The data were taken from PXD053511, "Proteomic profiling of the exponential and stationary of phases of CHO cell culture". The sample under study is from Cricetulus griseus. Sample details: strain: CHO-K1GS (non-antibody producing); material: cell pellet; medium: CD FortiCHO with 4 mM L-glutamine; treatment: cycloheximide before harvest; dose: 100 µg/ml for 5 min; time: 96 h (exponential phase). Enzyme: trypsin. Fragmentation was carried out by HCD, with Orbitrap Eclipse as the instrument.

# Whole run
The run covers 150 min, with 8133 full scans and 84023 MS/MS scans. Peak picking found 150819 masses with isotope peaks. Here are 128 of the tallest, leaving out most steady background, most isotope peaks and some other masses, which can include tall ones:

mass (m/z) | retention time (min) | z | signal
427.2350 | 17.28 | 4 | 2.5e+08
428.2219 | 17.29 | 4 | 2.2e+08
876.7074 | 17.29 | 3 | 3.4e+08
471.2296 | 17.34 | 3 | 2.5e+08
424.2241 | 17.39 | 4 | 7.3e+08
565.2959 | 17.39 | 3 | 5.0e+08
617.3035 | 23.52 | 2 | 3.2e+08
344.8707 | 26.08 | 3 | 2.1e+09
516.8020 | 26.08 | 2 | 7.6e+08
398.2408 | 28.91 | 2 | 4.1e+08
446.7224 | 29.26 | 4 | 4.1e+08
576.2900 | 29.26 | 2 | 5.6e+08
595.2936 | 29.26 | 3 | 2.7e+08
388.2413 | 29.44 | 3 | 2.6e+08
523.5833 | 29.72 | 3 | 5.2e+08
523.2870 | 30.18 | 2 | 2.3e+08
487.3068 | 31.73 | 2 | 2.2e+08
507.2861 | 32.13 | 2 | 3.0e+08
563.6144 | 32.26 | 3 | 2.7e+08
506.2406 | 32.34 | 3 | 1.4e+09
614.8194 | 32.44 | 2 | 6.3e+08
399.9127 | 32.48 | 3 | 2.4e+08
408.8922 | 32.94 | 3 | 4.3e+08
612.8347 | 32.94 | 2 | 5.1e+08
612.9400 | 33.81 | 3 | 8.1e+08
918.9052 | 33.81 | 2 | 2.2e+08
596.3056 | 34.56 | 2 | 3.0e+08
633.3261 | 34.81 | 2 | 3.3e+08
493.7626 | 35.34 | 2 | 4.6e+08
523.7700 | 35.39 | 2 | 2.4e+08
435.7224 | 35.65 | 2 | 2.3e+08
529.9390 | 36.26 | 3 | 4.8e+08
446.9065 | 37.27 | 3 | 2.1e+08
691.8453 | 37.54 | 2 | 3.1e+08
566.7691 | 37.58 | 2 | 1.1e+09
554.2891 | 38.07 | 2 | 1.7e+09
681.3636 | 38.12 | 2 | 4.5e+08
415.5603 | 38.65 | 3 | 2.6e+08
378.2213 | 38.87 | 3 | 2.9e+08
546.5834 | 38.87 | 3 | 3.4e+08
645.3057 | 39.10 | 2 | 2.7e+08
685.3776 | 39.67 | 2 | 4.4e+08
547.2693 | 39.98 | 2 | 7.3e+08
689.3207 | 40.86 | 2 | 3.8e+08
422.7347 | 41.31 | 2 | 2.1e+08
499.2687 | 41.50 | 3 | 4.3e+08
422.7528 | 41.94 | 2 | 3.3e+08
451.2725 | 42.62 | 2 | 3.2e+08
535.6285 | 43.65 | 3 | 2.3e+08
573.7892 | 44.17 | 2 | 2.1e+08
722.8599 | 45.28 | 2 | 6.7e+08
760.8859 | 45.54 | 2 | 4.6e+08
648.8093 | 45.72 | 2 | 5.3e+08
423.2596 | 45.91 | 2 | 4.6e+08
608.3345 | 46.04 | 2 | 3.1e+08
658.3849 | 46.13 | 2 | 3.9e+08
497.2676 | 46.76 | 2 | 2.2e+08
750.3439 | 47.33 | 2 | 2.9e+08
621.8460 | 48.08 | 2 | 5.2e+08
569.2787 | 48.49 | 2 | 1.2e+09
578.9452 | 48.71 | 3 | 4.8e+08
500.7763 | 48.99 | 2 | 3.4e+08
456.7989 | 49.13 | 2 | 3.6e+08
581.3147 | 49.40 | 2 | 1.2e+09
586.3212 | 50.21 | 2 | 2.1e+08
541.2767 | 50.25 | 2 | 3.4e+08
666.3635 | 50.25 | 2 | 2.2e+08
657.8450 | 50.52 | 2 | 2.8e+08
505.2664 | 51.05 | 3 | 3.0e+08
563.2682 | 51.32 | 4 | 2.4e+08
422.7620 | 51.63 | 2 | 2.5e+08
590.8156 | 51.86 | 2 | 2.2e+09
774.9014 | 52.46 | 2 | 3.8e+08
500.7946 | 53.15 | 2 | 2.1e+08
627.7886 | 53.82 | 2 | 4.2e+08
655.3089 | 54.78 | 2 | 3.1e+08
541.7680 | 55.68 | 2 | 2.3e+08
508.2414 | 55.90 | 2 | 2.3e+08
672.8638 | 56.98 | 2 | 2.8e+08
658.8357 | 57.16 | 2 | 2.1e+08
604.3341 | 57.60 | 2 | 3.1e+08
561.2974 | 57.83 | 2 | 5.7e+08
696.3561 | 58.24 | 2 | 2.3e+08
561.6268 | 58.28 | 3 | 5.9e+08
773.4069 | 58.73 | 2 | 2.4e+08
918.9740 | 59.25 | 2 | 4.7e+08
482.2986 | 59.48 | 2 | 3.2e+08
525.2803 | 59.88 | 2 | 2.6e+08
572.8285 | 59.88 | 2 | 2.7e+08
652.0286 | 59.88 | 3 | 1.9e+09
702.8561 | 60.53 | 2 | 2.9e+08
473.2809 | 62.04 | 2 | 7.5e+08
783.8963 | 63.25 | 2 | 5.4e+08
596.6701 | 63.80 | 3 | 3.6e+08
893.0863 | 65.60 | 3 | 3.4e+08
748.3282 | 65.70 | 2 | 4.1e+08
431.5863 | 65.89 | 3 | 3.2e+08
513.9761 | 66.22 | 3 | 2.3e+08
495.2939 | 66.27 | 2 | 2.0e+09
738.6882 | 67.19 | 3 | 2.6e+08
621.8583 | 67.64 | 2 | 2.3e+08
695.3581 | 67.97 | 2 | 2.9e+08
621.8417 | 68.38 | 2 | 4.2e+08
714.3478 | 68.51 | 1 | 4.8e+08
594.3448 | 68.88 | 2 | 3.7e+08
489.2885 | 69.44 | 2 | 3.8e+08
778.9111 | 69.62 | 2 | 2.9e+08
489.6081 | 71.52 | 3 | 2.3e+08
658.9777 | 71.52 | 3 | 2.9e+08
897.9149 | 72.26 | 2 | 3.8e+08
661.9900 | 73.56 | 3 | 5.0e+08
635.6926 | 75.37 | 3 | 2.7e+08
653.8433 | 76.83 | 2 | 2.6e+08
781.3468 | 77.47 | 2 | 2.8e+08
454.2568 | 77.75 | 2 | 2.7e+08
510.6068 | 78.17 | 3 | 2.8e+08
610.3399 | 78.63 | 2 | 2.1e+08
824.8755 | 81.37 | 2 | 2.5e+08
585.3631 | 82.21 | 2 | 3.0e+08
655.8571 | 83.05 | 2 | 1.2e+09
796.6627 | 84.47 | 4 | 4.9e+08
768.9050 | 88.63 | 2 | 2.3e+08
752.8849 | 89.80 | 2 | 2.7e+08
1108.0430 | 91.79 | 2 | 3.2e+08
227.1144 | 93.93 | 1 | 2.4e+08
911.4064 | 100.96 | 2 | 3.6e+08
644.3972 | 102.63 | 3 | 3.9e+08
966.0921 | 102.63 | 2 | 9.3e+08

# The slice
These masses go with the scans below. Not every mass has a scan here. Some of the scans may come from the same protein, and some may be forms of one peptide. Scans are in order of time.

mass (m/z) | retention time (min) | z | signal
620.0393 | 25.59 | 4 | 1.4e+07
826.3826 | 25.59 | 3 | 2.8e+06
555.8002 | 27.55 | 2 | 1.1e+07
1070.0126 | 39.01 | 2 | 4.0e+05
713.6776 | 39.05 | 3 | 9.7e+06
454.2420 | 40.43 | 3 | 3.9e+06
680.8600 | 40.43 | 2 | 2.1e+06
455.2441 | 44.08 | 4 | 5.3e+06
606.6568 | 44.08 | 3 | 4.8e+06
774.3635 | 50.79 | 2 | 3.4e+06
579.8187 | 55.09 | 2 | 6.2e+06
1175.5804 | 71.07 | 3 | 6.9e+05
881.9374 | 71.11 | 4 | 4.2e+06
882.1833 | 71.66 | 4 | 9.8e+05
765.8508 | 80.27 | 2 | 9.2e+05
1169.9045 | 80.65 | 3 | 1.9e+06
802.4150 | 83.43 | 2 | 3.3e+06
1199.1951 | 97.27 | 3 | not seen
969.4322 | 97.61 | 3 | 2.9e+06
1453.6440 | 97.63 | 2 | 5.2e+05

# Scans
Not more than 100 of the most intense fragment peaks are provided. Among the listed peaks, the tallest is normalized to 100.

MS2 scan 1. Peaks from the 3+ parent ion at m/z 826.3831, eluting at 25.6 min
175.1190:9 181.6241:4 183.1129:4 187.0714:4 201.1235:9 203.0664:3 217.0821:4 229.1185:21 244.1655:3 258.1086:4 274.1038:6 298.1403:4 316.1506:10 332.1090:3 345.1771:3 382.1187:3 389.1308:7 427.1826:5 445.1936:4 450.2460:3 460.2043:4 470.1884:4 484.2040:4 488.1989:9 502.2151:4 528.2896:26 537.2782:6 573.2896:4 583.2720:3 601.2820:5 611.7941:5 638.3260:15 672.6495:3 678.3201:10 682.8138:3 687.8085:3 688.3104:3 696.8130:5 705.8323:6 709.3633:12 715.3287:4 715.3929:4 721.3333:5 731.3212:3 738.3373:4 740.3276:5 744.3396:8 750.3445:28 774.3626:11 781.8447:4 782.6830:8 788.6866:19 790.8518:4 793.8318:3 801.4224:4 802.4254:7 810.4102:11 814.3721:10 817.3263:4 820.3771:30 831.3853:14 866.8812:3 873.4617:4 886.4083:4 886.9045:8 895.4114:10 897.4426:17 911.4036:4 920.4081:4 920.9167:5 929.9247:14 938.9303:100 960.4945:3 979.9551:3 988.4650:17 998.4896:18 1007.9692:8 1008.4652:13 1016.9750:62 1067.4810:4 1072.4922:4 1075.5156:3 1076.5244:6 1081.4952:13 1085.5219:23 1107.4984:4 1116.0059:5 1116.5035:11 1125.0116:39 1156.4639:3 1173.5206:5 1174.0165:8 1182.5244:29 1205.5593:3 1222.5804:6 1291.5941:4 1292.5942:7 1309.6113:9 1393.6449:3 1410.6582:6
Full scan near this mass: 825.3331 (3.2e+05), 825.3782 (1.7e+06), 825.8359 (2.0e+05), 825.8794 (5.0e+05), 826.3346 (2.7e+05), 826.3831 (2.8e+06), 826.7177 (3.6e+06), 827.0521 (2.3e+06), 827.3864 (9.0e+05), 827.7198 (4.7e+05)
What each peak is: 175.12 is y1 +R, 450.25 is y4 +GFA, 537.28 is y5 +S, 638.33 is y6 +T, 709.36 is y7 +A, 810.41 is y8 +T, 897.44 is y9 +S, 998.49 is y10 +T, 1085.52 is y11 +S, 1222.58 is y12 +H, 611.79 is y12(2+), 1309.61 is y13 +S, 1410.66 is y14 +T, 705.83 is y14(2+), 774.36 is y15(2+) +H, 831.39 is y16(2+) +N, 895.41 is y17(2+) +Q, 938.93 is y18(2+) +S, 988.47 is y19(2+) +V, 1016.98 is y20(2+) +G, 1081.50 is y21(2+) +E, 721.33 is y21(3+), 1125.01 is y22(2+) +S, 750.34 is y22(3+), 1182.52 is y23(2+) +D, 788.69 is y23(3+), 229.12 is b2 +ID, 316.15 is b3 +S, 445.19 is b4 +E, 502.22 is b5 +G, 601.28 is b6 +V, 688.31 is b7 +S, 1067.48 is b10 +QNH, 696.81 is b13(2+) +TSH, 740.33 is b14(2+) +S, 790.85 is b15(2+) +T, 920.41 is b18(2+) +STA, 1116.50 is b22(2+), 1205.56 is y12-NH3, 1291.59 is y13-H2O, 1292.59 is y13-NH3, 1393.64 is y14-NH3, 886.41 is y17-H2O(2+), 886.90 is y17-NH3(2+), 929.92 is y18-H2O(2+), 979.96 is y19-NH3(2+), 1007.97 is y20-H2O(2+), 1008.47 is y20-NH3(2+), 1072.49 is y21-H2O(2+), 1116.01 is y22-H2O(2+), 1173.52 is y23-H2O(2+), 1174.02 is y23-NH3(2+), 298.14 is b3-H2O, 427.18 is b4-H2O, 484.20 is b5-H2O, 583.27 is b6-H2O, 687.81 is b13-H2O(2+), 731.32 is b14-H2O(2+), 781.84 is b15-H2O(2+), 911.40 is b18-H2O(2+), 1107.50 is b22-H2O(2+), 201.12 is a2, 573.29 is a6, 820.38 is parent-H2O(3+), 187.07 is int EG, 203.07 is int DS, 217.08 is int SE, 274.10 is int SEG, 332.11 is int DSE, 389.13 is int DSEG, 920.92 is b18(2+)+i
Sequence: IDSEGVSQNHTSHSTSTATSGFAR (99%)
Protein: Peroxisomal multifunctional enzyme type 2 (H671_2g5588, A0A061IM51)

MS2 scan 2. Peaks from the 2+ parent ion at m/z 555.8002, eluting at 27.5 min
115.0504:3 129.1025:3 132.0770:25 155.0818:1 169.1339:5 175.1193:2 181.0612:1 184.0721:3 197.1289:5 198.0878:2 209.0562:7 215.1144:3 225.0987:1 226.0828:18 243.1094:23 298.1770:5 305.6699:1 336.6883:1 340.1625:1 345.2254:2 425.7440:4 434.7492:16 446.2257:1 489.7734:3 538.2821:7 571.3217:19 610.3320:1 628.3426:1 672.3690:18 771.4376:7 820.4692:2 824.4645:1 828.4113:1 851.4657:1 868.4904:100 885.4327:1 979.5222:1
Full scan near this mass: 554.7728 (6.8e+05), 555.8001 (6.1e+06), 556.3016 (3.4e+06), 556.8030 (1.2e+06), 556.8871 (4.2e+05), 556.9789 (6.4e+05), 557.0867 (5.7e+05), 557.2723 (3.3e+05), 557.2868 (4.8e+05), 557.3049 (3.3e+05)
What each peak is: 175.12 is y1 +R, 345.23 is y3 +AV, 571.32 is y5 +PE, 672.37 is y6 +T, 336.69 is y6(2+), 771.44 is y7 +V, 868.49 is y8 +P, 434.75 is y8(2+), 243.11 is b2 +NQ, 340.16 is b3 +P, 851.47 is y8-NH3, 425.74 is y8-H2O(2+), 979.52 is y9-NH3, 489.77 is y9-H2O(2+), 225.10 is b2-H2O, 226.08 is b2-NH3, 215.11 is a2, 169.13 is int PV-CO, 197.13 is int PV, 298.18 is int PVT
Sequence: NQPVTPEAVR (99%)
Protein: Peroxisomal multifunctional enzyme type 2 (H671_2g5588, A0A061IM51)

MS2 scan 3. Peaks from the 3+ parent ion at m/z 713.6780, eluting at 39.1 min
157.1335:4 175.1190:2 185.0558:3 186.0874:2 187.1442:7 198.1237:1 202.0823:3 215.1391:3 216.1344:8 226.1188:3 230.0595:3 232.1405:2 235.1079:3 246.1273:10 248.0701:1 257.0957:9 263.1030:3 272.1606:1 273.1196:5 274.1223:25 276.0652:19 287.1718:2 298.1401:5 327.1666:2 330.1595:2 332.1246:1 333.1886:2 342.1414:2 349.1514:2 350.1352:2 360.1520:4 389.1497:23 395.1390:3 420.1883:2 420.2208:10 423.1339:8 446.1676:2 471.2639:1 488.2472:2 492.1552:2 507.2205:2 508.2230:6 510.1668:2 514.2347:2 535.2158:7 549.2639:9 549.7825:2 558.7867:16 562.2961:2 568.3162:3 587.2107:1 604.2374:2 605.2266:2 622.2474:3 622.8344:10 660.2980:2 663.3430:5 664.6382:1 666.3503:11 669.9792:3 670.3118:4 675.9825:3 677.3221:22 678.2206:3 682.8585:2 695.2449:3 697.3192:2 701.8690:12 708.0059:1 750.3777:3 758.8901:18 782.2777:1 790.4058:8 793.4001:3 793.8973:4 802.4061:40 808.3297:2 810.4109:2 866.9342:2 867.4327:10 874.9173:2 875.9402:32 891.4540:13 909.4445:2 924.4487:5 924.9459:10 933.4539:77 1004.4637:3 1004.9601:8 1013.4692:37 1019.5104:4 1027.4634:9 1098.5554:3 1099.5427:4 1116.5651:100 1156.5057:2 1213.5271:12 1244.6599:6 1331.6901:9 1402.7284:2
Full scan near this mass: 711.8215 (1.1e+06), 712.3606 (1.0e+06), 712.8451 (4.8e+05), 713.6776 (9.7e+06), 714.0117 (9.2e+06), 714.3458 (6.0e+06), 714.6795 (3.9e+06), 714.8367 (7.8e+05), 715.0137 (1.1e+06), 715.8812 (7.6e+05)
What each peak is: 175.12 is y1 +R, 232.14 is y2 +G, 333.19 is y3 +T, 420.22 is y4 +S, 549.26 is y5 +E, 677.32 is y6 +Q, 790.41 is y7 +I, 891.45 is y8 +T, 1019.51 is y9 +Q, 1116.57 is y10 +P, 558.79 is y10(2+), 1244.66 is y11 +K, 622.83 is y11(2+), 1331.69 is y12 +S, 666.35 is y12(2+), 1402.73 is y13 +A, 701.87 is y13(2+), 758.89 is y14(2+) +N, 802.41 is y15(2+) +S, 875.94 is y16(2+) +F, 933.45 is y17(2+) +D, 1013.47 is y18(2+) +C[Carbamidomethyl], 675.98 is y18(3+), 274.12 is b2 +IC[Carbamidomethyl], 389.15 is b3 +D, 808.33 is b7, 660.30 is y6-NH3, 330.16 is y6-H2O(2+), 1098.56 is y10-H2O, 1099.54 is y10-NH3, 549.78 is y10-H2O(2+), 750.38 is y14-NH3(2+), 793.40 is y15-H2O(2+), 793.90 is y15-NH3(2+), 866.93 is y16-H2O(2+), 867.43 is y16-NH3(2+), 924.45 is y17-H2O(2+), 924.95 is y17-NH3(2+), 1004.46 is y18-H2O(2+), 1004.96 is y18-NH3(2+), 246.13 is a2, 708.01 is parent-NH3(3+), 186.09 is int NA, 187.14 is int TI-CO, 198.12 is int PQ-CO, 202.08 is int SN, 215.14 is int TI, 216.13 is int SK, 226.12 is int PQ, 235.11 is int FS, 248.07 is int C[Carbamidomethyl]D-CO, 263.10 is int DF, 273.12 is int SNA, 276.07 is int C[Carbamidomethyl]D, 287.17 is int ASK, 327.17 is int PQT, 332.12 is int DFS-H2O, 349.15 is int FSN, 350.14 is int DFS, 360.15 is int SNAS, 420.19 is int FSNA, 423.13 is int C[Carbamidomethyl]DF, 510.17 is int C[Carbamidomethyl]DFS
Sequence: IC[Carbamidomethyl]DFSNASKPQTIQESTGR (99%)
Protein: Peroxisomal multifunctional enzyme type 2 (H671_2g5588, A0A061IM51)

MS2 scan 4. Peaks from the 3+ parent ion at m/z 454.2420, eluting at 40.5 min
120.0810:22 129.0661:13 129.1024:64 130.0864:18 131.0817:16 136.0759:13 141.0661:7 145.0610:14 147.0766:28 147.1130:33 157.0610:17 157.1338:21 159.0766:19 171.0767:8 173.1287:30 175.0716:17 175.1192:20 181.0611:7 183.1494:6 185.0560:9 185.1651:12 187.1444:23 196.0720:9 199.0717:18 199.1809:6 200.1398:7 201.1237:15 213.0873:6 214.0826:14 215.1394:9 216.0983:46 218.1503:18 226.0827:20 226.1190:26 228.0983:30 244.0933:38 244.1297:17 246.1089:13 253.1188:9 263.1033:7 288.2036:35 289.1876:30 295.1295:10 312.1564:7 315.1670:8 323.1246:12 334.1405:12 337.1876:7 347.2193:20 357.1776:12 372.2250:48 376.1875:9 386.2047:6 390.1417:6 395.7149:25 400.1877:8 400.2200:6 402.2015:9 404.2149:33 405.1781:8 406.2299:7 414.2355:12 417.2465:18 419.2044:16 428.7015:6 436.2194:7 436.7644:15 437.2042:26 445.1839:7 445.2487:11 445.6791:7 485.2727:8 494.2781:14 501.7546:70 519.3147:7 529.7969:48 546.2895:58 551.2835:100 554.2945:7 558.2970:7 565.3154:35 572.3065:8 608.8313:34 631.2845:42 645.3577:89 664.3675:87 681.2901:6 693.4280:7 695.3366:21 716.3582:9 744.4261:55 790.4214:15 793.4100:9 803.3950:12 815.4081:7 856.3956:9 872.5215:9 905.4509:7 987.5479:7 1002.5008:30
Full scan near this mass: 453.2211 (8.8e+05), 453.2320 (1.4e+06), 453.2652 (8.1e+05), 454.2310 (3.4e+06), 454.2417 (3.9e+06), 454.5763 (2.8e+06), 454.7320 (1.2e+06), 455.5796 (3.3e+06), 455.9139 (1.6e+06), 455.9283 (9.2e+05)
What each peak is: 175.12 is y1 +R, 288.20 is y2 +I, 417.25 is y3 +E, 546.29 is y4 +E, 645.36 is y5 +V, 744.43 is y6 +V, 872.52 is y7 +K, 436.76 is y7(2+), 987.55 is y8 +D, 494.28 is y8(2+), 529.80 is y9(2+) +A, 565.32 is y10(2+) +A, 608.83 is y11(2+) +S, 145.06 is b2 +GS, 716.36 is b8, 400.22 is y3-NH3, 485.27 is y8-H2O(2+), 214.08 is b3-H2O, 228.10 is int SSA-H2O, 246.11 is int SSA, 315.17 is int ADK, 386.20 is int AADK, 414.24 is int ADKV
Sequence: GSSAADKVVEEIR (99%)
Protein: Peroxisomal multifunctional enzyme type 2 (H671_2g5588, A0A061IM51)

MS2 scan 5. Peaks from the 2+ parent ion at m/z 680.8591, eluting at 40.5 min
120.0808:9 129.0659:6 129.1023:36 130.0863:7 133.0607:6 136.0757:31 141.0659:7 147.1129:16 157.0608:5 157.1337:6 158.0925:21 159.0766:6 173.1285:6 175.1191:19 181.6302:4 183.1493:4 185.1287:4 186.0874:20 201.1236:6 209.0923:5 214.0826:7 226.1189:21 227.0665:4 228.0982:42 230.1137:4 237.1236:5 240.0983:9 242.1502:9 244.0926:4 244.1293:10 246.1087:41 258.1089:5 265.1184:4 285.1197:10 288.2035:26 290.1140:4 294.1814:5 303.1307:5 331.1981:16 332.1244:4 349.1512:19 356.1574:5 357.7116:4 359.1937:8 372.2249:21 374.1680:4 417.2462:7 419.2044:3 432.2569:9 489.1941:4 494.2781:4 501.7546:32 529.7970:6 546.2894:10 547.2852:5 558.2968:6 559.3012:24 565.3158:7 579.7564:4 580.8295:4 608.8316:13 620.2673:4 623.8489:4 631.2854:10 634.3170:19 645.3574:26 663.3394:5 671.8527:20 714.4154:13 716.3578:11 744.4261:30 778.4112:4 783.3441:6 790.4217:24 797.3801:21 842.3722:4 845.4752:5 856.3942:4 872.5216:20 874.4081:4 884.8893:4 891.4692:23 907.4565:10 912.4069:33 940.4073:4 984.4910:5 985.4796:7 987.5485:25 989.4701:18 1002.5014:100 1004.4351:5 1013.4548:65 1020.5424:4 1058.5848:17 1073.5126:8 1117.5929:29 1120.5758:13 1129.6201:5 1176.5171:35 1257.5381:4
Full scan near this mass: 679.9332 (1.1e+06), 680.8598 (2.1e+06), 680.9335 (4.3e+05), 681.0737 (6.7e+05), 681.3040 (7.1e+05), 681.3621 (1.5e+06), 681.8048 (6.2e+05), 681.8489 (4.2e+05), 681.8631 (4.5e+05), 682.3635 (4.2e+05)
Same neutral mass as scan 4, in a different charge state and at about the same time. Recurring here: that scan's y5, y6, y7, y8, y8(2+), y9(2+), y10(2+) and y11(2+).
What each peak is: 175.12 is y1 +R, 288.20 is y2 +I, 417.25 is y3 +E, 546.29 is y4 +E, 645.36 is y5 +V, 744.43 is y6 +V, 872.52 is y7 +K, 987.55 is y8 +D, 494.28 is y8(2+), 1058.58 is y9 +A, 529.80 is y9(2+), 1129.62 is y10 +A, 565.32 is y10(2+), 608.83 is y11(2+) +S, 303.13 is b4, 374.17 is b5 +A, 489.19 is b6 +D, 716.36 is b8 +KV, 1073.51 is b11 +VEE, 158.09 is y1-NH3, 214.08 is b3-H2O, 285.12 is b4-H2O, 356.16 is b5-H2O, 671.85 is parent-H2O(2+), 228.10 is int SSA-H2O, 230.11 is int SAA, 246.11 is int SSA, 258.11 is int AAD
Sequence: GSSAADKVVEEIR (99%)
Protein: Peroxisomal multifunctional enzyme type 2 (H671_2g5588, A0A061IM51)

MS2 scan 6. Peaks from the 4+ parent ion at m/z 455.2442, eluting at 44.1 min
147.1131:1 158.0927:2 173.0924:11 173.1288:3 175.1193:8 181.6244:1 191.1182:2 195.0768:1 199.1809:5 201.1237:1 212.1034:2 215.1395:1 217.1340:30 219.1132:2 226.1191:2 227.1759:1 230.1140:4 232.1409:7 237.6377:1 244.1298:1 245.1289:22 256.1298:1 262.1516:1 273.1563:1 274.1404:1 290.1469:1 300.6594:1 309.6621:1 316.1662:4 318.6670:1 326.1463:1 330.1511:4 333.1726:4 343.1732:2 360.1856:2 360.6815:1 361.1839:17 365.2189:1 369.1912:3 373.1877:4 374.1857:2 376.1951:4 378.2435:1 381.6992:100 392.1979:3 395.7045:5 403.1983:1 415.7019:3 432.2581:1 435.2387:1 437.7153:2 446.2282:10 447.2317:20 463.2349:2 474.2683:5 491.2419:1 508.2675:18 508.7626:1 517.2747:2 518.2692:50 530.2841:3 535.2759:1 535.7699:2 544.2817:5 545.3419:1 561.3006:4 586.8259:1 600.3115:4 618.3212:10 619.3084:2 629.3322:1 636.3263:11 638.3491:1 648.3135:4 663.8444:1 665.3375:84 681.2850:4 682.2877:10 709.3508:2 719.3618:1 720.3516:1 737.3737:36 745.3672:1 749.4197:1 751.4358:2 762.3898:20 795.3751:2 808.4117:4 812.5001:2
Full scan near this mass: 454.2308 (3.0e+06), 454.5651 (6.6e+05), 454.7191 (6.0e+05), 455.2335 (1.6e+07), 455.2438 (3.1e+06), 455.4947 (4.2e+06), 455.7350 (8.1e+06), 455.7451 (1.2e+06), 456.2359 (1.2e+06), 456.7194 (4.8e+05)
What each peak is: 175.12 is y1 +R, 232.14 is y2 +G, 361.18 is y3 +E, 474.27 is y4 +I, 237.64 is y4(2+), 561.30 is y5 +S, 618.32 is y6 +G, 309.66 is y6(2+), 244.13 is b2 +DK, 508.76 is b9(2+), 544.28 is b10(2+) +A, 629.33 is b12(2+) +LG, 158.09 is y1-NH3, 343.17 is y3-H2O, 600.31 is y6-H2O, 300.66 is y6-H2O(2+), 226.12 is b2-H2O, 535.28 is b10-H2O(2+), 535.77 is b10-NH3(2+), 663.84 is b13-H2O(2+)
Sequence: DKQNKPTGFALGSIEGR (90%)
Protein: mRNA export factor (Rae1, G3HBL0)
Likely also present: FPFAANSR (2+, m/z 455.23): 245.13 is b2, 262.15 is y2, 376.20 is y3, 392.20 is b3, 447.23 is y4, 463.23 is b4, 518.27 is y5, 648.31 is b6, 665.34 is y6, 762.39 is y7

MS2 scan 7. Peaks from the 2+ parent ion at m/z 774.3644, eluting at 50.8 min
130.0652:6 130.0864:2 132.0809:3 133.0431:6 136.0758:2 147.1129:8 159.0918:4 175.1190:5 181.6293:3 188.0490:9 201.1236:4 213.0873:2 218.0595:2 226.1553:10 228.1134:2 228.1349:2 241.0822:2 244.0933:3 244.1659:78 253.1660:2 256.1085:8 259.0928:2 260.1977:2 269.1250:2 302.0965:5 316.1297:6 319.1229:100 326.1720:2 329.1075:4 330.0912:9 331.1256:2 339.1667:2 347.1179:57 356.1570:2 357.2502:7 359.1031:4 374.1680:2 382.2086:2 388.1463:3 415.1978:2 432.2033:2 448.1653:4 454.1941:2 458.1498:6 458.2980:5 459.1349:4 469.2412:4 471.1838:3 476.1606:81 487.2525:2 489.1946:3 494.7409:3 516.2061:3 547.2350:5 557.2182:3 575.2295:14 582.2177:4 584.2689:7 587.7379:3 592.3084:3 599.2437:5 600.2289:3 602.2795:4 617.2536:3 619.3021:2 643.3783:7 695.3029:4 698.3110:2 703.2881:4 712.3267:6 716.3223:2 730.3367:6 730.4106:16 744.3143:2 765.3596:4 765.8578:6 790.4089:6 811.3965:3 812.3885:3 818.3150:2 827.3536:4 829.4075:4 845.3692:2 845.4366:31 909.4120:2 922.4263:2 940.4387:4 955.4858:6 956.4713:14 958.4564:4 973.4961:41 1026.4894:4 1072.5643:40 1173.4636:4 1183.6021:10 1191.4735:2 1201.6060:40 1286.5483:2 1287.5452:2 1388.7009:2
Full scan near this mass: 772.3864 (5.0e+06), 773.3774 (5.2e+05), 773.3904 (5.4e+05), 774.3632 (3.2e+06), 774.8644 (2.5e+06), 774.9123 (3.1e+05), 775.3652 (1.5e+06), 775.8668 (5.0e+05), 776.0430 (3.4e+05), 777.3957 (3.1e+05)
What each peak is: 147.11 is y1 +K, 244.17 is y2 +P, 357.25 is y3 +I, 458.30 is y4 +T, 643.38 is y6 +GQ, 730.41 is y7 +S, 845.44 is y8 +D, 973.50 is y9 +Q, 487.25 is y9(2+), 1072.56 is y10 +V, 1201.61 is y11 +E, 347.12 is b2 +C[Carbamidomethyl]W, 476.16 is b3 +E, 575.23 is b4 +V, 703.29 is b5 +Q, 818.32 is b6 +D, 1191.47 is b10, 130.09 is y1-NH3, 226.16 is y2-H2O, 955.49 is y9-H2O, 956.47 is y9-NH3, 1183.60 is y11-H2O, 592.31 is y11-H2O(2+), 329.11 is b2-H2O, 458.15 is b3-H2O, 557.22 is b4-H2O, 1173.46 is b10-H2O, 1286.55 is b11-H2O, 133.04 is a1, 319.12 is a2, 448.17 is a3, 547.24 is a4, 765.36 is parent-H2O(2+), 228.13 is int VQ, 244.09 is int QD, 316.13 is int WE, 331.13 is int QDS, 374.17 is int SGQT, 388.15 is int QDSG, 415.20 is int WEV, 159.09 is immonium W, 765.86 is parent-H2O(2+)+i, 1287.55 is b11-H2O+i
Sequence: C[Carbamidomethyl]WEVQDSGQTIPK (99%)
Protein: mRNA export factor (Rae1, G3HBL0)

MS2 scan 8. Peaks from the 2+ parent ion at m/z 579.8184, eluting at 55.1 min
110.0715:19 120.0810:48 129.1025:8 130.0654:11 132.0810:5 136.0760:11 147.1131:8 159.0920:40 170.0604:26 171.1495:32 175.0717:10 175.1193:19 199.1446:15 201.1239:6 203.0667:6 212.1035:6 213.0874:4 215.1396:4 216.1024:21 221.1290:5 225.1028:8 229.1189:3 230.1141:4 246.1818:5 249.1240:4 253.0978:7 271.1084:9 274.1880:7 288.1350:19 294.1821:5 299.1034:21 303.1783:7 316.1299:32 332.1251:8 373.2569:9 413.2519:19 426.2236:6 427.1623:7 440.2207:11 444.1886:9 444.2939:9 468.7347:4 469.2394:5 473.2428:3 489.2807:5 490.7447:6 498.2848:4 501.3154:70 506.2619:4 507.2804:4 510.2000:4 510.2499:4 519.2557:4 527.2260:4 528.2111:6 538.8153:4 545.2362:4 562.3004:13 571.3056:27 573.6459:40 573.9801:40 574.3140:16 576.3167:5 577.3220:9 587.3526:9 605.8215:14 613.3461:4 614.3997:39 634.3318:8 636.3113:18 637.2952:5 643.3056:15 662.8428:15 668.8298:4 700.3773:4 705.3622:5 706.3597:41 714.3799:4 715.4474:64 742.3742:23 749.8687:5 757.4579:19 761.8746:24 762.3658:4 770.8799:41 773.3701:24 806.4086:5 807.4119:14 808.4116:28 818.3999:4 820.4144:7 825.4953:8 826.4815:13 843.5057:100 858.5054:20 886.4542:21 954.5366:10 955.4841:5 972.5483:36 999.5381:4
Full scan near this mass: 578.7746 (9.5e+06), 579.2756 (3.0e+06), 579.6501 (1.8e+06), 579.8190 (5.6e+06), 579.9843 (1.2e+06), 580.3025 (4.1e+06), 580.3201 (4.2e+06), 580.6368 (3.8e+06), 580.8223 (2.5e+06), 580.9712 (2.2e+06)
What each peak is: 175.12 is y1 +R, 274.19 is y2 +V, 373.26 is y3 +V, 444.29 is y4 +A, 501.32 is y5 +G, 614.40 is y6 +L, 715.45 is y7 +T, 843.51 is y8 +Q, 972.55 is y9 +E, 316.13 is b2 +WE, 444.19 is b3 +Q, 545.24 is b4 +T, 825.50 is y8-H2O, 826.48 is y8-NH3, 413.25 is y8-H2O(2+), 954.54 is y9-H2O, 427.16 is b3-NH3, 527.23 is b4-H2O, 528.21 is b4-NH3, 288.14 is a2, 571.31 is parent-NH3(2+), 159.09 is immonium W
Sequence: WEQTLGAVVR (99%)
Protein: Peroxisomal multifunctional enzyme type 2 (H671_2g5588, A0A061IM51)
Likely also present: VVESGGPNILHGFEQR (3+, m/z 580.30): 199.14 is b2, 303.18 is y2, 636.31 is y5, 773.37 is y6, 886.45 is y7, 999.54 is y8

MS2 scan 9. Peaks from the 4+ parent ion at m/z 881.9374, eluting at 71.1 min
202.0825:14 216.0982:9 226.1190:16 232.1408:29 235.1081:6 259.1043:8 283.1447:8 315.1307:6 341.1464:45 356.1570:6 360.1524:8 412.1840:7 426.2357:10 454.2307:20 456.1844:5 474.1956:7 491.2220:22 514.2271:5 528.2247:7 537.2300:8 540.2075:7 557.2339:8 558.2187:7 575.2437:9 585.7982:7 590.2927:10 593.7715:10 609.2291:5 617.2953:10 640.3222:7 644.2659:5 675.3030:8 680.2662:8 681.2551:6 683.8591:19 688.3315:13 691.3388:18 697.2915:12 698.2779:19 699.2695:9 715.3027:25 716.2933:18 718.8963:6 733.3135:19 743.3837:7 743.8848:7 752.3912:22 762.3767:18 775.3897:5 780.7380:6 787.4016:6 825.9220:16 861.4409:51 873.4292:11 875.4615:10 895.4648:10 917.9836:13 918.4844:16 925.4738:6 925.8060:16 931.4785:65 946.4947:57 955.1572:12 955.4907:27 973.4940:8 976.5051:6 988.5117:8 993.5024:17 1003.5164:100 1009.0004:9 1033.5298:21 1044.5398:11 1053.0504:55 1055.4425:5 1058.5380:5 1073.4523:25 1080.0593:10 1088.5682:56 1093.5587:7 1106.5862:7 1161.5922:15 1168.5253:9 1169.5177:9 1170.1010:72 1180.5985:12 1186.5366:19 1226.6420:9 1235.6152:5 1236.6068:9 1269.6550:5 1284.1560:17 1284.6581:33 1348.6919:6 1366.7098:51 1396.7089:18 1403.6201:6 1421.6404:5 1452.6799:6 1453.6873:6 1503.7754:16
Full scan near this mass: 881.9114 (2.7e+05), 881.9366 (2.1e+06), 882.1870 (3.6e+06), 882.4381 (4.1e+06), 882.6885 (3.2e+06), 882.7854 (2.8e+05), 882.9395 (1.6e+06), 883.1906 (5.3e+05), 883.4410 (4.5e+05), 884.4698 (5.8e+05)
What each peak is: 232.14 is y2 +GR, 491.22 is y5 +GSD, 590.29 is y6 +V, 691.34 is y7 +T, 762.38 is y8 +A, 875.46 is y9 +L, 976.51 is y10 +T, 1033.53 is y11 +G, 585.80 is y12(2+) +H, 1269.66 is y13 +V, 1366.71 is y14 +P, 683.86 is y14(2+), 1503.78 is y15 +H, 752.39 is y15(2+), 825.92 is y16(2+) +F, 861.44 is y17(2+) +A, 917.98 is y18(2+) +I, 946.49 is y19(2+) +G, 1003.52 is y20(2+) +N, 1053.05 is y21(2+) +V, 1088.57 is y22(2+) +A, 1170.10 is y23(2+) +Y, 1226.64 is y24(2+) +I, 1284.16 is y25(2+) +D, 1396.71 is y27(2+) +PQ, 931.48 is y27(3+), 955.16 is y28(3+) +A, 202.08 is b2 +SN, 259.10 is b3 +G, 360.15 is b4 +T, 474.20 is b5 +N, 575.24 is b6 +T, 733.31 is b8 +SA, 1073.45 is b11 +PQD, 1186.54 is b12 +I, 1348.69 is y14-H2O, 743.38 is y15-H2O(2+), 1044.54 is y21-NH3(2+), 1080.06 is y22-NH3(2+), 1161.59 is y23-NH3(2+), 456.18 is b5-H2O, 557.23 is b6-H2O, 558.22 is b6-NH3, 644.27 is b7-H2O, 715.30 is b8-H2O, 716.29 is b8-NH3, 1055.44 is b11-H2O, 1168.53 is b12-H2O, 1169.52 is b12-NH3, 1403.62 is b14-NH3, 216.10 is int TN, 226.12 is int PQ, 235.11 is int YA, 341.15 is int PQD, 412.18 is int APQD, 454.23 is int PQDI, 617.30 is int PQDIY, 688.33 is int PQDIYA, 743.88 is y15-H2O(2+)+i, 918.48 is y18(2+)+i, 955.49 is y28(3+)+i, 1284.66 is y25(2+)+i
Sequence: SNGTNTSAPQDIYAVNGIAFHPVHGTLATVGSDGR (99%)
Protein: mRNA export factor (Rae1, G3HBL0)

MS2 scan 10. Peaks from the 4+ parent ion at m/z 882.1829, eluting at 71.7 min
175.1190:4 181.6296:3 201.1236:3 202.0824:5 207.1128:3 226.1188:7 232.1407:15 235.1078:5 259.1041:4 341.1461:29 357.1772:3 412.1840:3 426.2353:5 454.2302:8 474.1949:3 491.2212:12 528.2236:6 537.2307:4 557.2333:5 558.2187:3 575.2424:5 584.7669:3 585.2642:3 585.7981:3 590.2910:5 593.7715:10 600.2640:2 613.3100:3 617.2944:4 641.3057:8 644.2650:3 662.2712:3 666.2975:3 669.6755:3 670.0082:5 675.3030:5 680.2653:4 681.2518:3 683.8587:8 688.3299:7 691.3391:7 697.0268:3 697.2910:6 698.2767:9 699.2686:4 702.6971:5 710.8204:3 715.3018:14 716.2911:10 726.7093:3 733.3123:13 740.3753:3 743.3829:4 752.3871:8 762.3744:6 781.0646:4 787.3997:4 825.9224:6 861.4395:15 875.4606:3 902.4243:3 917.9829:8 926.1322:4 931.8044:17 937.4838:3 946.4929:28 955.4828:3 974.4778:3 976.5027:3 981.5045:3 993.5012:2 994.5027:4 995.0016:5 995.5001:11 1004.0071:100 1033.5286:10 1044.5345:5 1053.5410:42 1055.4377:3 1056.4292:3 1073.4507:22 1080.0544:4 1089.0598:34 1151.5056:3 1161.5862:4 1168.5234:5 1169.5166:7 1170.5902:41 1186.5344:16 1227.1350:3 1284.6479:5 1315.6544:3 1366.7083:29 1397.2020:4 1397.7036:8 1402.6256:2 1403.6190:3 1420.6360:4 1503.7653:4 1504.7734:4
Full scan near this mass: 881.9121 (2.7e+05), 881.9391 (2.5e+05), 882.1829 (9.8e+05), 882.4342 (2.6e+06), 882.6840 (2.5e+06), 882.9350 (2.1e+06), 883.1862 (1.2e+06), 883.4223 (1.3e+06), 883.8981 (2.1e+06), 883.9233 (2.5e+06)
Relative to scan 9, the neutral mass is about 0.98 Da heavier. Recurring here: scan 9's y14, y14(2+), y15, y15(2+), y16(2+), y17(2+), y18(2+) and y19(2+). Moved by the same mass, divided by the ion's charge: that scan's y20(2+) to 1004.01, y21(2+) to 1053.54, y22(2+) to 1089.06, y24(2+) to 1227.14, y25(2+) to 1284.65.
What each peak is: 175.12 is y1 +R, 232.14 is y2 +G, 491.22 is y5 +GSD, 590.29 is y6 +V, 691.34 is y7 +T, 762.37 is y8 +A, 875.46 is y9 +L, 976.50 is y10 +T, 1033.53 is y11 +G, 1170.59 is y12 +H, 585.80 is y12(2+), 1366.71 is y14 +PV, 683.86 is y14(2+), 1503.77 is y15 +H, 752.39 is y15(2+), 825.92 is y16(2+) +F, 861.44 is y17(2+) +A, 917.98 is y18(2+) +I, 946.49 is y19(2+) +G, 1004.01 is y20(2+) +N[Deamidated], 669.68 is y20(3+), 1053.54 is y21(2+) +V, 702.70 is y21(3+), 1089.06 is y22(2+) +A, 1227.14 is y24(2+) +IY, 1284.65 is y25(2+) +D, 1397.20 is y27(2+) +PQ, 931.80 is y27(3+), 955.48 is y28(3+) +A, 202.08 is b2 +SN, 259.10 is b3 +G, 474.19 is b5 +TN, 575.24 is b6 +T, 662.27 is b7 +S, 733.31 is b8 +A, 1073.45 is b11 +PQD, 1186.53 is b12 +I, 1420.64 is b14 +YA, 743.38 is y15-H2O(2+), 937.48 is y19-H2O(2+), 995.00 is y20-H2O(2+), 995.50 is y20-NH3(2+), 1044.53 is y21-H2O(2+), 1080.05 is y22-H2O(2+), 1161.59 is y23-H2O(2+), 557.23 is b6-H2O, 558.22 is b6-NH3, 644.27 is b7-H2O, 715.30 is b8-H2O, 716.29 is b8-NH3, 1055.44 is b11-H2O, 1056.43 is b11-NH3, 1168.52 is b12-H2O, 1169.52 is b12-NH3, 1402.63 is b14-H2O, 1403.62 is b14-NH3, 201.12 is int TV, 207.11 is int YA-CO, 226.12 is int PQ, 235.11 is int YA, 341.15 is int PQD, 357.18 is int QDI, 412.18 is int APQD, 454.23 is int PQDI, 617.29 is int PQDIY, 688.33 is int PQDIYA, 670.01 is y20(3+)+i, 1397.70 is y27(2+)+i, 1504.77 is y15+i
Sequence: SNGTNTSAPQDIYAVN[Deamidated]GIAFHPVHGTLATVGSDGR (99%)
Protein: mRNA export factor (Rae1, G3HBL0)

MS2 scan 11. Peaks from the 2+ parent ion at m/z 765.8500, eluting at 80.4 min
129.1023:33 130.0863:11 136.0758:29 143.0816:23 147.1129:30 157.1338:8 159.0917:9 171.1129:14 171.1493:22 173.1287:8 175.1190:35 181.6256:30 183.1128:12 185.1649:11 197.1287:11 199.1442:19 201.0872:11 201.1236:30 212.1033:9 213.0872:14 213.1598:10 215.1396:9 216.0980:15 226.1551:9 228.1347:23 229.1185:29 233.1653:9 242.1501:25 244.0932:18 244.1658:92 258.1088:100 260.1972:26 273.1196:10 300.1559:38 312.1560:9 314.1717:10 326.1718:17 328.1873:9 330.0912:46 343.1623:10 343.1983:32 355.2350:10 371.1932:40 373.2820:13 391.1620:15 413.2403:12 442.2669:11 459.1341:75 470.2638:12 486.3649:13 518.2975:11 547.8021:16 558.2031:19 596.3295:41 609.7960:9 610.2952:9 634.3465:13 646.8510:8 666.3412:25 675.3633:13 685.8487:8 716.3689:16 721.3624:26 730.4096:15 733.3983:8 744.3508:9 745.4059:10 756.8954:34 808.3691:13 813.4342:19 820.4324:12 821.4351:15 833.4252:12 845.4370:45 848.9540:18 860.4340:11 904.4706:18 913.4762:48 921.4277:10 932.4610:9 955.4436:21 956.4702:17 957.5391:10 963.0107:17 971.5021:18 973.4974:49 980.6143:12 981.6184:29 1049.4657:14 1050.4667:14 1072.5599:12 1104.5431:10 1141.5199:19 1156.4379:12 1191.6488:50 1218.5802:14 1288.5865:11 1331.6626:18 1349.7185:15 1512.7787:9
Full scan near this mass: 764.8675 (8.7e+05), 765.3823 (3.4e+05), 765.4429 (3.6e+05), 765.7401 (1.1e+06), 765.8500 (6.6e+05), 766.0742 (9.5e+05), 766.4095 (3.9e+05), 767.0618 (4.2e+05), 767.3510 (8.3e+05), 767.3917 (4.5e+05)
Against scan 7, the neutral mass is about 17.03 Da lighter. The peaks in common include scan 7's y1, y2, y7, y8, y9 and y10. Moved by the same mass: that scan's b2 to 330.09, b3 to 459.13, b4 to 558.20.
What each peak is: 147.11 is y1 +K, 244.17 is y2 +P, 730.41 is y7, 845.44 is y8 +D, 973.50 is y9 +Q, 1072.56 is y10 +V, 330.09 is b2 +C[Pyro-carbamidomethyl]W, 459.13 is b3 +E, 558.20 is b4 +V, 129.10 is y1-H2O, 130.09 is y1-NH3, 226.16 is y2-H2O, 956.47 is y9-NH3, 1156.44 is b10-H2O, 273.12 is int SGQ, 343.16 is int VQD, 343.20 is int QTI, 159.09 is immonium W
Sequence: C[Pyro-carbamidomethyl]WEVQDSGQTIPK (75%)
Protein: mRNA export factor (Rae1, G3HBL0), if the peptide is right

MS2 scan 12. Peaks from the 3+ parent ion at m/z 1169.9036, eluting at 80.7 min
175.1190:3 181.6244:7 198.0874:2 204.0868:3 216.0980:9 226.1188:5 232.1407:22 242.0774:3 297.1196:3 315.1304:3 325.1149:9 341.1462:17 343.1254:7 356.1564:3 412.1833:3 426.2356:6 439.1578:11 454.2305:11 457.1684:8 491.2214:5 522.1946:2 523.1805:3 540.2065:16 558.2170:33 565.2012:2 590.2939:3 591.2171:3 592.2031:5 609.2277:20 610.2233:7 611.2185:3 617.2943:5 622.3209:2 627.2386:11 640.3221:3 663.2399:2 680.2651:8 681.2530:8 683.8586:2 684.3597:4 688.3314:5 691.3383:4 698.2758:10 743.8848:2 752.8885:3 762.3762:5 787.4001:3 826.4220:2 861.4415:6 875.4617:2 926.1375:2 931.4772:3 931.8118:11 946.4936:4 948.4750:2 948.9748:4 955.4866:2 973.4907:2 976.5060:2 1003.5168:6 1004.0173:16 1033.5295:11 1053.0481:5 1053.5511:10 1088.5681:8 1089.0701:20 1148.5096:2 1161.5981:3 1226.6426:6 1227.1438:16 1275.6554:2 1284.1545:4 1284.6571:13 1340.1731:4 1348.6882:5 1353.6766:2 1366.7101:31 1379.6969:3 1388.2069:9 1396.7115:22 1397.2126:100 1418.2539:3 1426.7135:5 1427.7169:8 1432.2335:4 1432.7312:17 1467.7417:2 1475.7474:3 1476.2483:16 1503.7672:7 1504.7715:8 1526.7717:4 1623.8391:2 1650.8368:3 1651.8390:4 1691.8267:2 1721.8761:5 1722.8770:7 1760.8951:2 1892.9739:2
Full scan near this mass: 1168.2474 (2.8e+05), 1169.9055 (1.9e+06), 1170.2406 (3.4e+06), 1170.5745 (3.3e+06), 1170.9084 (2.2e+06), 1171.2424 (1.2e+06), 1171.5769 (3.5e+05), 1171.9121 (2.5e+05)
Compared with scan 9, this peptide measures about 17.03 Da lighter. Recurring here: that scan's y17(2+), y19(2+), y20(2+), y21(2+), y22(2+), y24(2+), y25(2+) and y27(2+). Moved by the same mass: scan 9's b3 to 242.08, b4 to 343.13, b5 to 457.17, b6 to 558.22.
What each peak is: 175.12 is y1 +R, 232.14 is y2 +G, 491.22 is y5 +GSD, 590.29 is y6 +V, 691.34 is y7 +T, 762.38 is y8 +A, 875.46 is y9 +L, 976.51 is y10 +T, 1033.53 is y11 +G, 1366.71 is y14 +PVH, 683.86 is y14(2+), 1503.77 is y15 +H, 1650.84 is y16 +F, 1721.88 is y17 +A, 861.44 is y17(2+), 946.49 is y19(2+) +GI, 1003.52 is y20(2+) +N, 1053.05 is y21(2+) +V, 1088.57 is y22(2+) +A, 1226.64 is y24(2+) +IY, 1284.15 is y25(2+) +D, 1396.71 is y27(2+) +PQ, 1432.23 is y28(2+) +A, 1475.75 is y29(2+) +S, 242.08 is b3 +SN[Ammonia-loss]G, 343.13 is b4 +T, 457.17 is b5 +N, 558.22 is b6 +T, 1348.69 is y14-H2O, 1388.21 is y27-NH3(2+), 325.11 is b4-H2O, 439.16 is b5-H2O, 540.21 is b6-H2O, 627.24 is b7-H2O, 698.28 is b8-H2O, 315.13 is a4, 341.15 is int PQD, 412.18 is int APQD, 454.23 is int PQDI, 617.29 is int PQDIY, 688.33 is int PQDIYA, 684.36 is y14(2+)+i, 1053.55 is y21(2+)+i, 1227.14 is y24(2+)+i, 1504.77 is y15+i, 1651.84 is y16+i, 1722.88 is y17+i
Sequence: SN[Ammonia-loss]GTNTSAPQDIYAVNGIAFHPVHGTLATVGSDGR (70%)
Protein: mRNA export factor (Rae1, G3HBL0), if the peptide is right

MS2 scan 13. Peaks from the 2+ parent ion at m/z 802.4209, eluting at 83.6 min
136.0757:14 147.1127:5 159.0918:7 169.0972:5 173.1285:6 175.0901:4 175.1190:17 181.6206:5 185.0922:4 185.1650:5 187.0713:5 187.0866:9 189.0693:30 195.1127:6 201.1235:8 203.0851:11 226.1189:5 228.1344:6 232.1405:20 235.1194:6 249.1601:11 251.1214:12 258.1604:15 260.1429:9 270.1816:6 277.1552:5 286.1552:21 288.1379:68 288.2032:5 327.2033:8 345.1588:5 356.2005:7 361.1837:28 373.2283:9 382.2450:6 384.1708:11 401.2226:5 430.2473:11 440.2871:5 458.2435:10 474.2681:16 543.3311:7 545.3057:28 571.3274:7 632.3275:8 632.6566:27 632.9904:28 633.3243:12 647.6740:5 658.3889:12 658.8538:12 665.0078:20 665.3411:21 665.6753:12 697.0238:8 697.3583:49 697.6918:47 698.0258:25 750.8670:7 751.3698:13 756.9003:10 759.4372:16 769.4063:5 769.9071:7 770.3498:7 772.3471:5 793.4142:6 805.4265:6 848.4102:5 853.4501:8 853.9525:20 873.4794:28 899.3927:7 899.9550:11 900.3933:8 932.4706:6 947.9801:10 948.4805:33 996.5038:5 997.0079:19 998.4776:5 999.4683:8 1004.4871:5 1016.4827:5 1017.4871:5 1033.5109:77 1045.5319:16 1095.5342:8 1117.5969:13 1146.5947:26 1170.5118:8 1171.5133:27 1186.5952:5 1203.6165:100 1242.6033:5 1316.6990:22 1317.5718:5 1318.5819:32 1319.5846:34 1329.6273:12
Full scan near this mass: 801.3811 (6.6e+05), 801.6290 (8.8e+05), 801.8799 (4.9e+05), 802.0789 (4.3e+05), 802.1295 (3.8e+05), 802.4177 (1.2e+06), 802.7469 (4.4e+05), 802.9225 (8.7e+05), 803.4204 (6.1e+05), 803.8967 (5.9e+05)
What each peak is: 175.12 is y1 +R, 232.14 is y2 +G, 361.18 is y3 +E, 474.27 is y4 +I, 545.31 is y5 +A, 658.39 is y6 +L, 759.44 is y7 +T, 873.48 is y8 +N, 1033.51 is y9 +C[Carbamidomethyl], 1146.59 is y10 +L, 1203.62 is y11 +G, 1316.70 is y12 +L, 658.85 is y12(2+), 189.07 is b2 +MG, 288.14 is b3 +V, 401.22 is b4 +L, 458.24 is b5 +G, 571.33 is b6 +L, 1016.48 is y9-NH3, 1186.60 is y11-NH3, 260.14 is a3, 373.23 is a4, 430.25 is a5, 543.33 is a6, 793.41 is parent-H2O(2+), 270.18 is int GVL, 327.20 is int GVLG, 1017.49 is y9-NH3+i
Sequence: MGVLGLC[Carbamidomethyl]NTLAIEGR (99%)
Protein: Peroxisomal multifunctional enzyme type 2 (H671_2g5588, A0A061IM51)

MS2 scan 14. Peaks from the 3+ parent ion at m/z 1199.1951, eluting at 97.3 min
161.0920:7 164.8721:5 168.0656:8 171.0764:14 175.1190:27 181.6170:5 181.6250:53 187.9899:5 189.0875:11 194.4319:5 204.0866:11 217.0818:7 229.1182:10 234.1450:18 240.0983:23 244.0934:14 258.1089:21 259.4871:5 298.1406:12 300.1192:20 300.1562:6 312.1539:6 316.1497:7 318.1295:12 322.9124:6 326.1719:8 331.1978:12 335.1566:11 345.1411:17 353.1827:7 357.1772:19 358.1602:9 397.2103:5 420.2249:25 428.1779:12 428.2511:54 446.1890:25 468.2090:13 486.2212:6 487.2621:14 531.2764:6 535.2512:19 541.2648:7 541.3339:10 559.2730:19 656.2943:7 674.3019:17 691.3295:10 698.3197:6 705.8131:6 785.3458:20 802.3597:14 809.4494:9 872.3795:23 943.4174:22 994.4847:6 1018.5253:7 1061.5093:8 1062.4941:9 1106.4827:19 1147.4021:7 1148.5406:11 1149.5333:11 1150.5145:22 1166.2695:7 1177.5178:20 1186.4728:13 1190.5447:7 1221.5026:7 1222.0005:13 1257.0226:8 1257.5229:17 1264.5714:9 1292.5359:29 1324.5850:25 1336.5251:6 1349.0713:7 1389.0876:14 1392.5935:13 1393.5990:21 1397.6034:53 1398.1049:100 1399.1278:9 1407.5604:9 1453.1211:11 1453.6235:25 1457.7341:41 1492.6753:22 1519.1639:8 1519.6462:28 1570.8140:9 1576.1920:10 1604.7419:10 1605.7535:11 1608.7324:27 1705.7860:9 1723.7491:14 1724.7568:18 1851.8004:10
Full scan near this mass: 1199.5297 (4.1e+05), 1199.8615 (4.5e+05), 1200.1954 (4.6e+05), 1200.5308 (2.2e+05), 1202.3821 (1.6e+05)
What each peak is: 234.15 is y2 +SK, 420.22 is y3 +W, 535.25 is y4 +D, 698.32 is y5 +Y, 785.35 is y6 +S, 872.38 is y7 +S, 943.42 is y8 +A, 1106.48 is y9 +Y, 1177.52 is y10 +A, 1324.59 is y11 +F, 1608.73 is y14 +GNI, 1723.75 is y15 +N[Deamidated], 1221.50 is y20(2+), 1257.02 is y21(2+) +A, 1292.54 is y22(2+) +A, 1349.07 is y23(2+) +I, 1397.60 is y24(2+) +P, 1519.16 is y26(2+) +DQ, 189.09 is b2 +TS, 318.13 is b3 +E, 446.19 is b4 +Q, 559.27 is b5 +L, 674.30 is b6 +D, 802.36 is b7 +Q, 1389.09 is y24-NH3(2+), 1453.12 is y25-NH3(2+), 171.08 is b2-H2O, 300.12 is b3-H2O, 428.18 is b4-H2O, 541.26 is b5-H2O, 656.29 is b6-H2O, 994.48 is b9-H2O, 161.09 is a2, 531.28 is a5, 345.14 is int SEQ, 357.18 is int QLD, 486.22 is int EQLD, 1222.00 is y20(2+)+i, 1257.52 is y21(2+)+i, 1398.10 is y24(2+)+i, 1453.62 is y25-NH3(2+)+i, 1724.76 is y15+i
Sequence: TSEQLDQPIAAC[Carbamidomethyl]C[Carbamidomethyl]FNHN[Deamidated]GNIFAYASSYDWSK (95%)
Protein: mRNA export factor (Rae1, G3HBL0)

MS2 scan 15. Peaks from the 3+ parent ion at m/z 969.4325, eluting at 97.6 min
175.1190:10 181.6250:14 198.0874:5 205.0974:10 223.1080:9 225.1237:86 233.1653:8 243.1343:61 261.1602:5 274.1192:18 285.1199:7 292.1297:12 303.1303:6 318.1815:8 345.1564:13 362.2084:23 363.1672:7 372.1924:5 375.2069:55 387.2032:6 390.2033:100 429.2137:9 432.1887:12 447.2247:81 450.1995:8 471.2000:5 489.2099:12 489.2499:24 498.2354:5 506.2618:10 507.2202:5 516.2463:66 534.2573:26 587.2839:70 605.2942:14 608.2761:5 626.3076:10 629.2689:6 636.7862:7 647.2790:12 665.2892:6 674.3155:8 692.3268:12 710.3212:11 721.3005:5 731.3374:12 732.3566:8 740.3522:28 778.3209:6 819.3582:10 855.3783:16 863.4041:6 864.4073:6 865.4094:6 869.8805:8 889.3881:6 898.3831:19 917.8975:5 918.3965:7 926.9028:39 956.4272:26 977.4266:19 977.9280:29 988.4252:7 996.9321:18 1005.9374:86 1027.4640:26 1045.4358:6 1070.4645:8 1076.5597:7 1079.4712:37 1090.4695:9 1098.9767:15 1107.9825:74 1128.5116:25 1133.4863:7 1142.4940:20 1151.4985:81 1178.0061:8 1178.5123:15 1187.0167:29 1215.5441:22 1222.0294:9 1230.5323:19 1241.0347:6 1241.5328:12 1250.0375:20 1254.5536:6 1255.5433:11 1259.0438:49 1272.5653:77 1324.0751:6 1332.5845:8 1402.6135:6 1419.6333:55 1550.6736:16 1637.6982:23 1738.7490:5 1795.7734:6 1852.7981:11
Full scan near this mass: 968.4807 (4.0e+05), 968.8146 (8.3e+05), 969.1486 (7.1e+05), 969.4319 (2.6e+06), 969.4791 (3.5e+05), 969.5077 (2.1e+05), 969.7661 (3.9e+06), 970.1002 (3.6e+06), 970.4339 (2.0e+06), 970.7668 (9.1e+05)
What each peak is: 375.21 is y3 +PMK, 489.25 is y4 +N, 626.31 is y5 +H, 740.35 is y6 +N, 855.38 is y7 +D, 956.43 is y8 +T, 1027.46 is y9 +A, 1128.51 is y10 +T, 1215.54 is y11 +S, 608.28 is y11(2+), 1272.57 is y12 +G, 636.79 is y12(2+), 1419.63 is y13 +F, 710.32 is y13(2+), 1550.67 is y14 +M, 1637.70 is y15 +S, 819.36 is y15(2+), 1738.75 is y16 +T, 869.88 is y16(2+), 1795.77 is y17 +G, 1852.80 is y18 +G, 926.90 is y18(2+), 977.43 is y19(2+) +T, 1005.94 is y20(2+) +G, 1079.47 is y21(2+) +F, 1107.98 is y22(2+) +G, 1151.50 is y23(2+) +S, 1187.02 is y24(2+) +A, 1230.53 is y25(2+) +S, 1259.04 is y26(2+) +G, 1332.58 is y27(2+) +F, 243.13 is b2 +[Acetyl]-SL, 390.20 is b3 +F, 447.22 is b4 +G, 534.26 is b5 +S, 605.29 is b6 +A, 692.33 is b7 +S, 1254.55 is y12-H2O, 1255.54 is y12-NH3, 1402.61 is y13-NH3, 889.39 is y17-H2O(2+), 917.90 is y18-H2O(2+), 918.40 is y18-NH3(2+), 996.93 is y20-H2O(2+), 1070.46 is y21-H2O(2+), 1098.98 is y22-H2O(2+), 1142.49 is y23-H2O(2+), 1178.01 is y24-H2O(2+), 1178.51 is y24-NH3(2+), 1222.03 is y25-NH3(2+), 1250.04 is y26-H2O(2+), 1324.08 is y27-NH3(2+), 225.12 is b2-H2O, 372.19 is b3-H2O, 429.21 is b4-H2O, 516.25 is b5-H2O, 587.28 is b6-H2O, 674.32 is b7-H2O, 731.34 is b8-H2O, 362.21 is a3, 506.26 is a5, 205.10 is int FG, 233.17 is int LF-CO, 261.16 is int LF, 274.12 is int FGS-H2O, 292.13 is int FGS, 303.13 is int GSAS, 318.18 is int LFG, 363.17 is int FGSA, 977.93 is y19(2+)+i
Sequence: [Acetyl]-SLFGSASGFGTGGTSMFGSTATDNHNPMK (99%)
Protein: mRNA export factor (Rae1, G3HBL0)

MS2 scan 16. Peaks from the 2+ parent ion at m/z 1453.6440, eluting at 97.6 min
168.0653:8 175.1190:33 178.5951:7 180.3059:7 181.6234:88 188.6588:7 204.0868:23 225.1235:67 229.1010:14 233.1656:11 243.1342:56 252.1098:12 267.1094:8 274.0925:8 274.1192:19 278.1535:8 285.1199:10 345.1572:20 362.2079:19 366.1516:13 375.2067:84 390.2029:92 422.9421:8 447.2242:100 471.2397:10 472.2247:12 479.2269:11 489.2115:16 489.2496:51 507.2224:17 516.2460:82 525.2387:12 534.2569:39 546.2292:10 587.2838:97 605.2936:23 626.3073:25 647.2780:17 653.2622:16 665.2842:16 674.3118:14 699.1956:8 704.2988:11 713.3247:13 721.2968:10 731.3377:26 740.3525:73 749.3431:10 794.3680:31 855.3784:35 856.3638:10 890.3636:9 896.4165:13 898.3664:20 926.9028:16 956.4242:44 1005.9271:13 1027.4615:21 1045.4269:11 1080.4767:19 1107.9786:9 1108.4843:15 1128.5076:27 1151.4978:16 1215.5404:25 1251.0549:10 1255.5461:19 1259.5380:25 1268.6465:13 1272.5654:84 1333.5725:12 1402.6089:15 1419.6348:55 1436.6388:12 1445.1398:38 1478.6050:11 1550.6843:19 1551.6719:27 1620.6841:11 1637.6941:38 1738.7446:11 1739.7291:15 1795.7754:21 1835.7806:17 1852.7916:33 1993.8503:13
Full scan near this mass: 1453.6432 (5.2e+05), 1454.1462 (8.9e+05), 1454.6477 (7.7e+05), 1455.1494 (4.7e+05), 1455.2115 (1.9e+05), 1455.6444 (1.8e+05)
The same neutral mass as scan 15, at another charge and at about the same time. Shared peaks include that scan's y15, y16, y17, y18, y18(2+), y20(2+), y22(2+) and y23(2+).
What each peak is: 278.15 is y2 +MK, 375.21 is y3 +P, 489.25 is y4 +N, 626.31 is y5 +H, 740.35 is y6 +N, 855.38 is y7 +D, 956.42 is y8 +T, 1027.46 is y9 +A, 1128.51 is y10 +T, 1215.54 is y11 +S, 1272.57 is y12 +G, 1419.63 is y13 +F, 1550.68 is y14 +M, 1637.69 is y15 +S, 1738.74 is y16 +T, 1795.78 is y17 +G, 1852.79 is y18 +G, 926.90 is y18(2+), 1005.93 is y20(2+) +GT, 1107.98 is y22(2+) +GF, 1151.50 is y23(2+) +S, 243.13 is b2 +[Acetyl]-SL, 390.20 is b3 +F, 447.22 is b4 +G, 534.26 is b5 +S, 605.29 is b6 +A, 749.34 is b8 +SG, 896.42 is b9 +F, 471.24 is y4-H2O, 472.22 is y4-NH3, 1255.55 is y12-NH3, 1402.61 is y13-NH3, 1620.68 is y15-NH3, 1835.78 is y18-NH3, 1993.85 is y20-NH3, 225.12 is b2-H2O, 516.25 is b5-H2O, 587.28 is b6-H2O, 674.31 is b7-H2O, 731.34 is b8-H2O, 362.21 is a3, 1445.14 is parent-NH3(2+), 229.10 is int PM, 252.11 is int NH, 366.15 is int SMF, 1108.48 is y22(2+)+i
Sequence: [Acetyl]-SLFGSASGFGTGGTSMFGSTATDNHNPMK (99%)
Protein: mRNA export factor (Rae1, G3HBL0)

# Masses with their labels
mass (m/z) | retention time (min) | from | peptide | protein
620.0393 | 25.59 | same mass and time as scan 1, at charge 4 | IDSEGVSQNHTSHSTSTATSGFAR | Peroxisomal multifunctional enzyme type 2 (A0A061IM51)
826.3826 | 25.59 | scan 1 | IDSEGVSQNHTSHSTSTATSGFAR | Peroxisomal multifunctional enzyme type 2 (A0A061IM51)
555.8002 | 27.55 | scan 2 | NQPVTPEAVR | Peroxisomal multifunctional enzyme type 2 (A0A061IM51)
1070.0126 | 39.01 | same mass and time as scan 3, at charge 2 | IC[Carbamidomethyl]DFSNASKPQTIQESTGR | Peroxisomal multifunctional enzyme type 2 (A0A061IM51)
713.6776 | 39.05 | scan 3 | IC[Carbamidomethyl]DFSNASKPQTIQESTGR | Peroxisomal multifunctional enzyme type 2 (A0A061IM51)
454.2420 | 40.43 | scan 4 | GSSAADKVVEEIR | Peroxisomal multifunctional enzyme type 2 (A0A061IM51)
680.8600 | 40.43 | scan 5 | GSSAADKVVEEIR | Peroxisomal multifunctional enzyme type 2 (A0A061IM51)
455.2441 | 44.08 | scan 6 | DKQNKPTGFALGSIEGR | Rae1
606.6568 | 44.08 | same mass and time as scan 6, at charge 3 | DKQNKPTGFALGSIEGR | Rae1
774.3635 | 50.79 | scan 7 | C[Carbamidomethyl]WEVQDSGQTIPK | Rae1
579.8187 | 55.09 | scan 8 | WEQTLGAVVR | Peroxisomal multifunctional enzyme type 2 (A0A061IM51)
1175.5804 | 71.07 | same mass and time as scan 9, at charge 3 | SNGTNTSAPQDIYAVNGIAFHPVHGTLATVGSDGR | Rae1
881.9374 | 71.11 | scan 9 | SNGTNTSAPQDIYAVNGIAFHPVHGTLATVGSDGR | Rae1
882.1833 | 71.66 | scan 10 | SNGTNTSAPQDIYAVN[Deamidated]GIAFHPVHGTLATVGSDGR | Rae1
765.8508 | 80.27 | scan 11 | C[Pyro-carbamidomethyl]WEVQDSGQTIPK (uncertain) | Rae1, if the peptide is right
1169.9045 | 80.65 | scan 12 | SN[Ammonia-loss]GTNTSAPQDIYAVNGIAFHPVHGTLATVGSDGR (uncertain) | Rae1, if the peptide is right
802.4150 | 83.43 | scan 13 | MGVLGLC[Carbamidomethyl]NTLAIEGR | Peroxisomal multifunctional enzyme type 2 (A0A061IM51)
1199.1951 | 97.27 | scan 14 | TSEQLDQPIAAC[Carbamidomethyl]C[Carbamidomethyl]FNHN[Deamidated]GNIFAYASSYDWSK | Rae1
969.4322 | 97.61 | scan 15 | [Acetyl]-SLFGSASGFGTGGTSMFGSTATDNHNPMK | Rae1
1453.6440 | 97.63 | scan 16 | [Acetyl]-SLFGSASGFGTGGTSMFGSTATDNHNPMK | Rae1

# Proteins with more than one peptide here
- Scans 1, 2, 3, 4, 5, 8 and 13: 6 peptides of Peroxisomal multifunctional enzyme type 2 (H671_2g5588, A0A061IM51). These scans cover residues 51-63, 169-183, 249-258, 261-270, 276-294 and 302-325 of its 775 residues.
- Scans 6, 7, 9, 10, 14, 15 and 16: 5 peptides of mRNA export factor (Rae1, G3HBL0). These scans cover residues 2-30, 68-80, 223-239, 262-296 and 310-340 of its 368 residues. Scans 11 and 12 may belong here too.